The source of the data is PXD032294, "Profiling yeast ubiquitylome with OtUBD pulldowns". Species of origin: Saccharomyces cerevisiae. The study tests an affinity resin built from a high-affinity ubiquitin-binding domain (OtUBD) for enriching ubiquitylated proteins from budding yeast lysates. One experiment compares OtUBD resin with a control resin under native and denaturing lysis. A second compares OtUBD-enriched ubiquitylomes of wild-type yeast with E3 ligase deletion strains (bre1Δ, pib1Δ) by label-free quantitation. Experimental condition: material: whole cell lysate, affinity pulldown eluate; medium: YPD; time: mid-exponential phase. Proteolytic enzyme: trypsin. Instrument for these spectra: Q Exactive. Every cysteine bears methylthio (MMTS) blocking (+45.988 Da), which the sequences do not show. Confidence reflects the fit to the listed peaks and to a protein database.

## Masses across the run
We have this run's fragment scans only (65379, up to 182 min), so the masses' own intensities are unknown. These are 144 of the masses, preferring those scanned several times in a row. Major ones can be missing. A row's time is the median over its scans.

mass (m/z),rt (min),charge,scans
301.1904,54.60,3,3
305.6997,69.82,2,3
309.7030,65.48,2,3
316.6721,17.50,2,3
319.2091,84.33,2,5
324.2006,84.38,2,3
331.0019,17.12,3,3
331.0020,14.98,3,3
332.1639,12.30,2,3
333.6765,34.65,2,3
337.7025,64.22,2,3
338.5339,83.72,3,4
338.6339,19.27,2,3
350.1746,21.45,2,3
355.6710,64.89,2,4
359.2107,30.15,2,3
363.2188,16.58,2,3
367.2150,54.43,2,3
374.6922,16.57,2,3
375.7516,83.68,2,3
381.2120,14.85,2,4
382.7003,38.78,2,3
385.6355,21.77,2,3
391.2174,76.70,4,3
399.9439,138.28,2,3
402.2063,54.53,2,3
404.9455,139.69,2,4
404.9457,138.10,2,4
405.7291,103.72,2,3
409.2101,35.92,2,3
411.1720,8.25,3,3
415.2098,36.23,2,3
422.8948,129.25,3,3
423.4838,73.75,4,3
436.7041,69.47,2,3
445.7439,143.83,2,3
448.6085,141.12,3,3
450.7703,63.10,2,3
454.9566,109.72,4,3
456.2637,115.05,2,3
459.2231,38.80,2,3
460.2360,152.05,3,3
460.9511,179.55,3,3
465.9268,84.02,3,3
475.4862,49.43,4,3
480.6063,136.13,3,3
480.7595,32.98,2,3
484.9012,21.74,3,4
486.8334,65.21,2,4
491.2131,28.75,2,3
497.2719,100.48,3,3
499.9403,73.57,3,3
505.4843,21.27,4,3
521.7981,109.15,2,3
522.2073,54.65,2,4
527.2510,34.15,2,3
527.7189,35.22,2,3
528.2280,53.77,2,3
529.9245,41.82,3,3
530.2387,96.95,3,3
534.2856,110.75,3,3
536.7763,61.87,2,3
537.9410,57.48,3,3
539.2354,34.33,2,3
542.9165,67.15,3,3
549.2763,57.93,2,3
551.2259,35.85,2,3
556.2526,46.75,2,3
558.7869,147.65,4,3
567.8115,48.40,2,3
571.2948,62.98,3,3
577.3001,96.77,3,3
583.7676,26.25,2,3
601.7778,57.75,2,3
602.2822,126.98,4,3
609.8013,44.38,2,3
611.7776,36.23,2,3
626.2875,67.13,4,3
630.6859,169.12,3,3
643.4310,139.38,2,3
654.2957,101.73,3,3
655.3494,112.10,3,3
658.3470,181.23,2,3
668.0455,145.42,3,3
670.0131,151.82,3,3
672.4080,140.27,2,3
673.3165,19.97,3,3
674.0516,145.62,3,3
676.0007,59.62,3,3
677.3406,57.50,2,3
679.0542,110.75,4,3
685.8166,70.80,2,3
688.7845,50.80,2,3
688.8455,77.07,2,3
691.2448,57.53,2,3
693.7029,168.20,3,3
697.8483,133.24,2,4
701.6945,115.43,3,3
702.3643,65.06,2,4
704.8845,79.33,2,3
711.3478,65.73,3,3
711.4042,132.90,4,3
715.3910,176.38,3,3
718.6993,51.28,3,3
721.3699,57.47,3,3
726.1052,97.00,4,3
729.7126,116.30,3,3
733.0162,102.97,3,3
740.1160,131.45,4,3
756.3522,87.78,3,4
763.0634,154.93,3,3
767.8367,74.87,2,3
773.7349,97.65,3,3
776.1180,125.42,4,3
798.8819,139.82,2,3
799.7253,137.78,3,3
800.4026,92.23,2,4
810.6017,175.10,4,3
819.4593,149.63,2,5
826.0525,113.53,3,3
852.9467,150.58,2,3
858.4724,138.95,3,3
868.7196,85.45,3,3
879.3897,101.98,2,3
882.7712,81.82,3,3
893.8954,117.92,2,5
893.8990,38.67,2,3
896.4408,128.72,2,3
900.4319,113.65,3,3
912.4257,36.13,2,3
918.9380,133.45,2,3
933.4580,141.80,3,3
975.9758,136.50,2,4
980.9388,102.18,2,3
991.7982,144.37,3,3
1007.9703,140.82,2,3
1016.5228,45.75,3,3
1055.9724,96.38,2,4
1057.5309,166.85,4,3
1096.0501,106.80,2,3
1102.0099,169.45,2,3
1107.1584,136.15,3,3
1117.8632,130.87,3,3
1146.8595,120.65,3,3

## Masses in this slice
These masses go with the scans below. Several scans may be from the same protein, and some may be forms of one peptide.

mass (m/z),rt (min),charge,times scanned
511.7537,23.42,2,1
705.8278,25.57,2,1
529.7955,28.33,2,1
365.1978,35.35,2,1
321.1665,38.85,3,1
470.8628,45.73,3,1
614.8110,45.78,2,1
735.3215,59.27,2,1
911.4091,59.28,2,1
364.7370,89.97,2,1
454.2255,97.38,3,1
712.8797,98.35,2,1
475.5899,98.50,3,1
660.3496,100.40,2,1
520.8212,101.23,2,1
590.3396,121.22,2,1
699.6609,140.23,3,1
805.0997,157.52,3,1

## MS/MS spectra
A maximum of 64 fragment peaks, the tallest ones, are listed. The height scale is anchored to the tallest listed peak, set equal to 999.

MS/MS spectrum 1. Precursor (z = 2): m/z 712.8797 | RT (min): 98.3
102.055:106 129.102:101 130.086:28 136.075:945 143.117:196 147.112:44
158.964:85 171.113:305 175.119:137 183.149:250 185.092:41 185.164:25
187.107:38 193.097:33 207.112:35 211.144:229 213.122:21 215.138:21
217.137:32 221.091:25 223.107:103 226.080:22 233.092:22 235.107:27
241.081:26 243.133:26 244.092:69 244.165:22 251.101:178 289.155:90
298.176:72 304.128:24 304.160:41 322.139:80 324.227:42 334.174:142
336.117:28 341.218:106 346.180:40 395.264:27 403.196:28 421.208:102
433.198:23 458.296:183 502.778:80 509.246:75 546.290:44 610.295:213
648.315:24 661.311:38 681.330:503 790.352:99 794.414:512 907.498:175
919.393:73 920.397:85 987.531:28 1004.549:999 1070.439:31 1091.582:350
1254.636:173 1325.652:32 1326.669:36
Ion assignments:
ion	m/z
y1	175.119
y3	346.180
y4	509.246
y5	610.295
y6	681.330
y7	794.414
y8	907.498
y9	1004.549
y9(2+)	502.778
y10	1091.582
y10(2+)	546.290
y11	1254.636
b2	171.113
b3	334.174
b4	421.208
y9-NH3	987.531
b4-H2O	403.196
a2	143.117
internal PI-CO	183.149
internal SP	185.092
internal YG-CO	193.097
internal AY-CO	207.112
internal PI	211.144
internal YG	221.091
internal YS-CO	223.107
internal YS-H2O	233.092
internal AY	235.107
internal YS	251.101
internal SPI	298.176
internal AYS-H2O	304.128
internal AYS	322.139
internal PII	324.227
internal PIIA	395.264
imm(Y)	136.075
Match: VAYSPIIATYGNR (prob. 0.99)

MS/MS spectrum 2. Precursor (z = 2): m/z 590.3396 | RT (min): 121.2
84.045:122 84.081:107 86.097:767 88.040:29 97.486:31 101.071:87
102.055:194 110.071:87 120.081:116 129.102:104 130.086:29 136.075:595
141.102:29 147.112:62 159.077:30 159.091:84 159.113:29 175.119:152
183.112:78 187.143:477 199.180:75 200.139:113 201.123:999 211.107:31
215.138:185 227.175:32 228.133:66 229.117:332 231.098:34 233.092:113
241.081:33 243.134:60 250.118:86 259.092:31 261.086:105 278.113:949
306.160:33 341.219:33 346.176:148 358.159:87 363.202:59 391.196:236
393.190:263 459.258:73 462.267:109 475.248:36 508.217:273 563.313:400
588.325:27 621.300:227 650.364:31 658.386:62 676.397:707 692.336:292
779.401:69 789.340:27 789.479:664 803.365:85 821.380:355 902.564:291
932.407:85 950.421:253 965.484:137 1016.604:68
Ion assignments:
ion	m/z
y1	175.119
y4	462.267
y5	563.313
y6	676.397
y7	789.479
y8	902.564
y9	1016.604
b2	278.113
b3	391.196
y6-H2O	658.386
b2-NH3	261.086
a2	250.118
a3	363.202
internal SI-H2O	183.112
internal LT-CO	187.143
internal IL-CO	199.180
internal NI-CO	200.139
internal SI	201.123
internal LT	215.138
internal IL	227.175
internal NI	228.133
internal NIL	341.219
imm(L/I)	86.097
imm(Y)	136.075
Match: YNILLTSISR (prob. 0.99)

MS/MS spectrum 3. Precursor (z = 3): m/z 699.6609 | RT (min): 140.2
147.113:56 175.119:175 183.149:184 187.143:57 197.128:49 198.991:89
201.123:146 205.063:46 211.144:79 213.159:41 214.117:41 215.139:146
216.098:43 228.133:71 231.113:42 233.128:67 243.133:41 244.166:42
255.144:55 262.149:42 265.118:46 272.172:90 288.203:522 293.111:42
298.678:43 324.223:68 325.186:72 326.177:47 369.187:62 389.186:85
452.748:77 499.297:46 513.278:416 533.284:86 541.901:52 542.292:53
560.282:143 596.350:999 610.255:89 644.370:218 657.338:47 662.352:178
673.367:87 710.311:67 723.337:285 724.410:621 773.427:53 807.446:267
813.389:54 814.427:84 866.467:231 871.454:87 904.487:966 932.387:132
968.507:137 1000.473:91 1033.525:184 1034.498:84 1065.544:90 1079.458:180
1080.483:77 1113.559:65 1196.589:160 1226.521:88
Ion assignments:
ion	m/z
y1	175.119
y2	272.172
y4	499.297
y5	596.350
y5(2+)	298.678
y7	724.410
b8	932.387
b9	1079.458
b10	1226.521
y2-NH3	255.144
y3-NH3	369.187
y8-CH4SO	807.446
internal PLN	325.186
Match: MTGNHLYDFFM(ox)GAPLNPR (prob. 0.90)
Probable second peptide in the scan: GAADSHAIPVDPPSYFDVLK [z=3] - y1 147.113, b7 610.255, b8 723.337, y7 871.454, y8 968.507

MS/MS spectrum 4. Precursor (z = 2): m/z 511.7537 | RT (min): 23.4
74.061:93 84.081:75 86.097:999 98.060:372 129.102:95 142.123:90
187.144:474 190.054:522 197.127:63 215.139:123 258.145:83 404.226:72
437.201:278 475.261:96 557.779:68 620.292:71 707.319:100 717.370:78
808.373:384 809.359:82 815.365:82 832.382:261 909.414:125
Ion assignments:
ion	m/z
y5	620.292
y6	707.319
y7	808.373
y8	909.414
b2	215.139
y1-H2O	129.102
y2-NH3	258.145
b2-H2O	197.127
a2	187.144
imm(T)	74.061
imm(K-NH3)	84.081
imm(L/I)	86.097
Match: ITTSTEDQK (prob. 0.99)

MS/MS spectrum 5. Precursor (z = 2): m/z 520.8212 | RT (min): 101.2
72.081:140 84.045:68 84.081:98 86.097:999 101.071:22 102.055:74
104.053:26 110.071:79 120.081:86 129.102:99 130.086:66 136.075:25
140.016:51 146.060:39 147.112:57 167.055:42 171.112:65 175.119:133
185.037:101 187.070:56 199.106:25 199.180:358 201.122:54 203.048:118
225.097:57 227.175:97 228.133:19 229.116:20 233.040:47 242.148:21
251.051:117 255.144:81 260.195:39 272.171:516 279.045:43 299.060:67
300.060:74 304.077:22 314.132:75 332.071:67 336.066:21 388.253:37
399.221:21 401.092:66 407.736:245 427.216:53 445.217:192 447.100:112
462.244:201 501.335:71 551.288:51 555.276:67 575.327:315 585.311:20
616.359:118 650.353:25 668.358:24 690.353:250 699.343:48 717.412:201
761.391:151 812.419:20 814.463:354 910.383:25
Ion assignments:
ion	m/z
y1	147.112
y2	260.195
y3	388.253
y4	501.335
y5	616.359
y6	717.412
y7	814.463
y7(2+)	407.736
b2	227.175
y1-H2O	129.102
y1-NH3	130.086
y7-NH3(2+)	399.221
a2	199.180
internal PTD	314.132
internal LPTD	427.216
internal PTDIQ	555.276
internal PTDIQL	668.358
imm(Q-NH3)	84.045
imm(K-NH3)	84.081
imm(L/I)	86.097
imm(Q)	101.071
Match: ILPTDIQLK (prob. 0.99)

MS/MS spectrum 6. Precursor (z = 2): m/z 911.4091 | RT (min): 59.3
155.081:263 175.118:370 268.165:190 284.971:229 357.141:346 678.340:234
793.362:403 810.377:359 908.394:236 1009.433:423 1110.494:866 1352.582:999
Ion assignments:
ion	m/z
y1	175.118
y6	678.340
y7	793.362
y8	908.394
y9	1009.433
y10	1110.494
y12	1352.582
y15(2+)	810.377
b4	357.141
internal PG	155.081
internal PGI	268.165
Match: DSPGINQTTN(deam)DITSSDR (prob. 0.99)

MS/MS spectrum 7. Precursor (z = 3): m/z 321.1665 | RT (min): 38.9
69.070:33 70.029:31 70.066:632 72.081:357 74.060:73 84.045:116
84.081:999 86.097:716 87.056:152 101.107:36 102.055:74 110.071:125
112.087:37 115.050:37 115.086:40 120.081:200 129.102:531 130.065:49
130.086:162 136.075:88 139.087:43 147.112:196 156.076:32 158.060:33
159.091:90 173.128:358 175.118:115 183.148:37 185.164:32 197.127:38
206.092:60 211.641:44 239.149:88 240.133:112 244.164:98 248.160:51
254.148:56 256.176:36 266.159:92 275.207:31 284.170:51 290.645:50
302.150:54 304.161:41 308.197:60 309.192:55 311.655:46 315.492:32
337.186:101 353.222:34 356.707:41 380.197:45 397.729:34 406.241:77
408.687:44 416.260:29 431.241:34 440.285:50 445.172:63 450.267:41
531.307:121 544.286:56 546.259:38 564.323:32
Ion assignments:
ion	m/z
y1	147.112
y1(2+)	74.060
y2	284.170
y3	431.241
y1-H2O	129.102
y1-NH3	130.086
y2-H2O	266.159
y6-NH3(2+)	408.687
a1	101.107
prec-NH3(3+)	315.492
imm(E-H2O)	84.045
imm(K-NH3)	84.081
imm(E)	102.055
imm(H)	110.071
imm(F)	120.081
imm(W)	159.091
Match: KWESFHK (prob. 0.70)

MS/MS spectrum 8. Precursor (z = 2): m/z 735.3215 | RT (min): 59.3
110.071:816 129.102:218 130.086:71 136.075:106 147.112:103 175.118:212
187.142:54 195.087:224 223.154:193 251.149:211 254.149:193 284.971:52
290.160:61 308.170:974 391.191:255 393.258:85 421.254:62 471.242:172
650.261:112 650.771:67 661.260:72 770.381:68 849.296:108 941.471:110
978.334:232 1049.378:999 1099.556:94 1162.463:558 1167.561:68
Ion assignments: nothing assigned
Match: unassigned

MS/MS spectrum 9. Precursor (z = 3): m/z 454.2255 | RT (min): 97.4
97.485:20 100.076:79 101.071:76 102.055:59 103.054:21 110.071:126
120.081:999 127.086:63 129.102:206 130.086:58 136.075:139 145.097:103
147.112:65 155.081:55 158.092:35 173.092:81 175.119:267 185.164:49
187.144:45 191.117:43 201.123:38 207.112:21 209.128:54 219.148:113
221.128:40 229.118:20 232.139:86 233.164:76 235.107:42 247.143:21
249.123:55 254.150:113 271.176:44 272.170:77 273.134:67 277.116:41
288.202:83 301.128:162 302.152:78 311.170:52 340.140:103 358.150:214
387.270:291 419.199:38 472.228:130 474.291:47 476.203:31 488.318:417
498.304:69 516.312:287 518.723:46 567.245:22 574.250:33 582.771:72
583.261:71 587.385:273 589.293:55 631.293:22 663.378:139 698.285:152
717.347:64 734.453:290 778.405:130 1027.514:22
Ion assignments:
ion	m/z
y1	175.119
y2	288.202
y3	387.270
y4	516.312
y5	663.378
y6	778.405
b2	301.128
b3	358.150
b5	583.261
b6	698.285
y1-NH3	158.092
y2-NH3	271.176
y4-H2O	498.304
b3-H2O	340.140
a2	273.134
internal GP-CO	127.086
internal GP	155.081
internal EV-CO	201.123
internal EV	229.118
internal FE-CO	249.123
internal FE	277.116
imm(Q)	101.071
imm(E)	102.055
imm(H)	110.071
imm(F)	120.081
imm(Y)	136.075
Match: HYGPQDFEVLR (prob. 0.99)

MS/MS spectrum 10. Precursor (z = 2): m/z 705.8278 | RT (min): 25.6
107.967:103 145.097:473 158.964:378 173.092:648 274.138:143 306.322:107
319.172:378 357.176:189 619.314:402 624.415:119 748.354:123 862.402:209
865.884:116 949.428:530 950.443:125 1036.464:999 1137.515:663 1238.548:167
Ion assignments:
ion	m/z
y3	319.172
y6	619.314
y7	748.354
y8	862.402
y9	949.428
y10	1036.464
y11	1137.515
y12	1238.548
b2	173.092
b3	274.138
b4-H2O	357.176
a2	145.097
Match: TATTSSNESNVGSR (prob. 0.99)

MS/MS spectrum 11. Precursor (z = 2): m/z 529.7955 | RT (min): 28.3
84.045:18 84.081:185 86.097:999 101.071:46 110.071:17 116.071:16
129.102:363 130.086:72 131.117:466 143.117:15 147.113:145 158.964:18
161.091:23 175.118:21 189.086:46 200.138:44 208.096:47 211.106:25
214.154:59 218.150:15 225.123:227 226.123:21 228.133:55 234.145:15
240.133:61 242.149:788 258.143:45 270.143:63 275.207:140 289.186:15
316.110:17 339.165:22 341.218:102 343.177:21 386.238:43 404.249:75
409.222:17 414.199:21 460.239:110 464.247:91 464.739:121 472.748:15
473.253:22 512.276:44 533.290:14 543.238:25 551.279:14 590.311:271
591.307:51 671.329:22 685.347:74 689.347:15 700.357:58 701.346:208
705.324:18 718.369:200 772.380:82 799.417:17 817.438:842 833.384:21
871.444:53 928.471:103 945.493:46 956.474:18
Ion assignments:
ion	m/z
y1	147.113
y2	275.207
y3	404.249
y4	533.290
y5	590.311
y6	718.369
y7	817.438
y7(2+)	409.222
y8	945.493
y8(2+)	473.253
b2	242.149
b3	341.218
y1-H2O	129.102
y1-NH3	130.086
y3-H2O	386.238
y4-H2O(2+)	258.143
y6-H2O	700.357
y6-NH3	701.346
y8-NH3	928.471
y8-H2O(2+)	464.247
y8-NH3(2+)	464.739
b2-NH3	225.123
a2	214.154
internal QV-CO	200.138
internal QV	228.133
internal GEE	316.110
internal VQGE	414.199
imm(E-H2O)	84.045
imm(K-NH3)	84.081
imm(L/I)	86.097
imm(Q)	101.071
Match: LQVQGEEKK (prob. 0.99)
Probable second peptide in the scan: STVSPQPESK [z=2] - b2 189.086, y2 234.145, y4 460.239, y6 685.347, y7 772.380, y8 871.444

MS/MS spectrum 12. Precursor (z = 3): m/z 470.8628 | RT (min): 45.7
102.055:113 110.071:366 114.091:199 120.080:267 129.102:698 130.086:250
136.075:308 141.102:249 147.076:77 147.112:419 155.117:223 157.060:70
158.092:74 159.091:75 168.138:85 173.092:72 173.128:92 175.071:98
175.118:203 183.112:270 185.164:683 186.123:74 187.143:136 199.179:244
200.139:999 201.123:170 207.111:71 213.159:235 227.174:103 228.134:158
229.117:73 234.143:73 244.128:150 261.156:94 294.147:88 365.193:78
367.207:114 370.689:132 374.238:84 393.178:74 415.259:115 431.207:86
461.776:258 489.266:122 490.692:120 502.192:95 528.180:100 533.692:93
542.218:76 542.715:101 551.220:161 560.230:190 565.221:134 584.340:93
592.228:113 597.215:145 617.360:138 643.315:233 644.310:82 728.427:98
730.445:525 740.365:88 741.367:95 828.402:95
Ion assignments: nothing assigned
Match: not identified

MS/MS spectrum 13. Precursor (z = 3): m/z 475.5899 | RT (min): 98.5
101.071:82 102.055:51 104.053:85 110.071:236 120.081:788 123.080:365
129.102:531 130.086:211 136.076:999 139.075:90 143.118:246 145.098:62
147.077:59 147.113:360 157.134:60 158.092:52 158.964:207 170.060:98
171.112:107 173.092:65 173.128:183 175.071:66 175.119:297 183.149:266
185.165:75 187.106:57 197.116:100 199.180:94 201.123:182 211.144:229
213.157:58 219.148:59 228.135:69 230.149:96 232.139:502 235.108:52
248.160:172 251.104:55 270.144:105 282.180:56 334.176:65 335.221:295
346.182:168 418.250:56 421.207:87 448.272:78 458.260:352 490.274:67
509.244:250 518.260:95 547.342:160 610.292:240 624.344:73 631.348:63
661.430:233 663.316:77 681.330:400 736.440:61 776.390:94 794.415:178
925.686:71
The same neutral mass as scan 1, in a different charge state and at about the same time. Shared peaks include that scan's b3, b4, y1, y3, y4, y5, y6 and y7.
Ion assignments:
ion	m/z
y1	175.119
y3	346.182
y4	509.244
y5	610.292
y6	681.330
y7	794.415
b2	171.112
b3	334.176
b4	421.207
b5	518.260
b6	631.348
y1-NH3	158.092
y6-H2O	663.316
a2	143.118
imm(Y)	136.076
Match: VAYSPIIATYGNR (prob. 0.99)

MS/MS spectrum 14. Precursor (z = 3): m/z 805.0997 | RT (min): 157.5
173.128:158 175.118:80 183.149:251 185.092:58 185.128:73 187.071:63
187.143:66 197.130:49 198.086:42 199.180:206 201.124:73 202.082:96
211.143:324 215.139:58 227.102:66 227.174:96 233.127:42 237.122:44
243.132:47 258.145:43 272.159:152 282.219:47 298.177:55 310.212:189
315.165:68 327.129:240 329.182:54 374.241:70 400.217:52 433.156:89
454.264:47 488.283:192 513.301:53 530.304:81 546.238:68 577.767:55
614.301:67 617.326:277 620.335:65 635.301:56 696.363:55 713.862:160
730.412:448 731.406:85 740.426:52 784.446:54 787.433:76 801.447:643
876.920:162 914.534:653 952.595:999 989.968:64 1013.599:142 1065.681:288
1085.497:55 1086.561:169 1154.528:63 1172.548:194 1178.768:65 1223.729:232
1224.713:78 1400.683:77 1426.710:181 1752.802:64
Ion assignments:
ion	m/z
y4	374.241
y5	488.283
y6	617.326
y7	730.412
y8	801.447
y9	914.534
y10	1013.599
y12	1223.729
b2	227.174
b15	1400.683
b12-H2O	1085.497
b13-H2O	1172.548
a2	199.180
internal SPL	298.177
internal PLV	310.212
Match: LLN(deam)GSSSVDAASSPLVIAIENGGIK (prob. 0.90)

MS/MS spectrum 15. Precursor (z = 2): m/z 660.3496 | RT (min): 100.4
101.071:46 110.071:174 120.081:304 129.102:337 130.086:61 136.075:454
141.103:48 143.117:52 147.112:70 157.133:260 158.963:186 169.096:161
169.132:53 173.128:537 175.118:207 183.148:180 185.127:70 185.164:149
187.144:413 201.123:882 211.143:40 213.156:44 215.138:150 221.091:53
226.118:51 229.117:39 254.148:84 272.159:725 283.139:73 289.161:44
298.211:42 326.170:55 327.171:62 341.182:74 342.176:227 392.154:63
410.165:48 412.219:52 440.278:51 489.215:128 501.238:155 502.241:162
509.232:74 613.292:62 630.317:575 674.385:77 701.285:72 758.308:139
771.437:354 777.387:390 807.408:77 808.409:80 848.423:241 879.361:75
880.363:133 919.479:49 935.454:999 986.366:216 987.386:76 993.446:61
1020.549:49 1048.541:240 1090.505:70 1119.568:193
Ion assignments:
ion	m/z
y1	175.118
y5	630.317
y6	777.387
y7	848.423
y8	935.454
y9	1048.541
y10	1119.568
b2	201.123
b3	272.159
y5-NH3	613.292
b3-H2O	254.148
a2	173.128
internal LA-CO	157.133
internal LA	185.127
internal PQ	226.118
internal LAI	298.211
imm(Q)	101.071
imm(F)	120.081
Match: SLAISAFPQTER (prob. 0.99)

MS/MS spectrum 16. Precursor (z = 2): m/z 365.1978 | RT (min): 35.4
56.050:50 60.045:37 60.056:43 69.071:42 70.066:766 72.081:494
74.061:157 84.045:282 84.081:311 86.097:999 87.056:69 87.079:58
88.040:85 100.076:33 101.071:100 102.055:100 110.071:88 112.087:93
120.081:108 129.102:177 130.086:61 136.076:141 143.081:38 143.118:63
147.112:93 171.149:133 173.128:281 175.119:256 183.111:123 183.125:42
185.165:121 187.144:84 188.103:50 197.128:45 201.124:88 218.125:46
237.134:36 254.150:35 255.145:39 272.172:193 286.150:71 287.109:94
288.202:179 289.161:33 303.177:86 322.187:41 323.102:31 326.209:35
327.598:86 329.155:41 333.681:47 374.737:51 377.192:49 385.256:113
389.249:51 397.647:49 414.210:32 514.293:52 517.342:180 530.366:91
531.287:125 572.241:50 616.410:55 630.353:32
Ion assignments:
ion	m/z
y1	175.119
y2	272.172
y3	385.256
y2-NH3	255.145
a1	60.045
imm(P)	70.066
imm(E-H2O)	84.045
imm(L/I)	86.097
imm(E)	102.055
imm(R-NH3)	112.087
Match: SGEAIPR (prob. 0.85)

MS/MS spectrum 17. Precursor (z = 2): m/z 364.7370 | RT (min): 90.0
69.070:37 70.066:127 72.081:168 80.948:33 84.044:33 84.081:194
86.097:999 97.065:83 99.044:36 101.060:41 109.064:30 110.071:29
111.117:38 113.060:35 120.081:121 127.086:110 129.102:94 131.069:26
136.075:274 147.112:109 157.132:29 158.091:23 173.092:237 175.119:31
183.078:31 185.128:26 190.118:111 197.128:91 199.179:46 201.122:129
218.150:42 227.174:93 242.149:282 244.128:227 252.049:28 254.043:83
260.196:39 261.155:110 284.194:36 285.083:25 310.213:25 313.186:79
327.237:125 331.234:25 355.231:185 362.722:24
Ion assignments:
ion	m/z
y1	147.112
y2	261.155
b3	242.149
b4	355.231
y1-H2O	129.102
y2-NH3	244.128
a4	327.237
imm(K-NH3)	84.081
imm(L/I)	86.097
Match: GIALLNK (prob. 0.80)

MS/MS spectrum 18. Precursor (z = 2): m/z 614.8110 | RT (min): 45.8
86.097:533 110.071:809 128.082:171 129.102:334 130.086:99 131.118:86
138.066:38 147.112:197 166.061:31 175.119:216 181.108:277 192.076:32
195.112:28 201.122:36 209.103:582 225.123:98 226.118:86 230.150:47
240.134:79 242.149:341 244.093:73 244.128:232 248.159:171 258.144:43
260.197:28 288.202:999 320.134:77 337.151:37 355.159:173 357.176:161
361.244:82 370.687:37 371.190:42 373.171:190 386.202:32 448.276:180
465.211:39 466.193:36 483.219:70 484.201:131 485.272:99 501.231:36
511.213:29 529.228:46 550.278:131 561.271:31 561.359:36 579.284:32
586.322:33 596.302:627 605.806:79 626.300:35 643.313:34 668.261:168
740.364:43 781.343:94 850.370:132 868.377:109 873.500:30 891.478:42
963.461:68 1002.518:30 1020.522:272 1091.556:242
Ion assignments:
ion	m/z
y1	147.112
y2	248.159
y3	361.244
y4	448.276
y5	561.359
y8	891.478
y9	1020.522
y10	1091.556
b2	209.103
b6	668.261
b7	781.343
b8	868.377
y1-H2O	129.102
y1-NH3	130.086
y2-H2O	230.150
y9-H2O	1002.518
b3-H2O	320.134
b8-H2O	850.370
a2	181.108
prec-H2O(2+)	605.806
internal IS	201.122
internal NE	244.093
internal NEI	357.176
imm(L/I)	86.097
imm(H)	110.071
Match: HAESNEISLTK (prob. 0.99)

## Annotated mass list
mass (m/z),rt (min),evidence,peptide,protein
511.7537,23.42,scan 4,ITTSTEDQK,SRP68
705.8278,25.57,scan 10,TATTSSNESNVGSR,MGS1
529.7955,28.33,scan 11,LQVQGEEKK,ERG4
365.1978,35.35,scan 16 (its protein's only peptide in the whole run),SGEAIPR,VPS72 (rests on one peptide)
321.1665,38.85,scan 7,KWESFHK (uncertain),"ALT1, if the peptide is right"
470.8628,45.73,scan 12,unlabelled,-
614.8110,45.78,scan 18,HAESNEISLTK,PDC2
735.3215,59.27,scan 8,unlabelled,-
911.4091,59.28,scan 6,DSPGINQTTN(deam)DITSSDR,HIP1
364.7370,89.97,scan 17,GIALLNK (uncertain),"MGS1, if the peptide is right"
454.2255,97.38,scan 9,HYGPQDFEVLR,SCH9
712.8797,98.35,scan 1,VAYSPIIATYGNR,SRP68
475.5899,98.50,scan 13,VAYSPIIATYGNR,SRP68
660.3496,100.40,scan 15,SLAISAFPQTER,HEH2
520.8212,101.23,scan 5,ILPTDIQLK,SRP68
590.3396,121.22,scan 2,YNILLTSISR,SRP68
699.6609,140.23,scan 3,MTGNHLYDFFM(ox)GAPLNPR,ERG4
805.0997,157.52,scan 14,LLN(deam)GSSSVDAASSPLVIAIENGGIK,HIP1

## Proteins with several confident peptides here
- Scans 1, 2, 4, 5 and 13: 4 peptides of Signal recognition particle subunit SRP68 (SRP68, P38687). These scans cover residues 2-14, 247-255, 339-348 and 517-525 of its 599 residues.
- Scans 3 and 11: 2 peptides of Delta(24(24(1)))-sterol reductase ERG4 (ERG4, P25340). These scans cover residues 9-17 and 204-221 of its 473 residues.
- Scans 6 and 14: 2 peptides of Histidine permease (HIP1, P06775). These scans cover residues 53-69 and 348-372 of its 603 residues.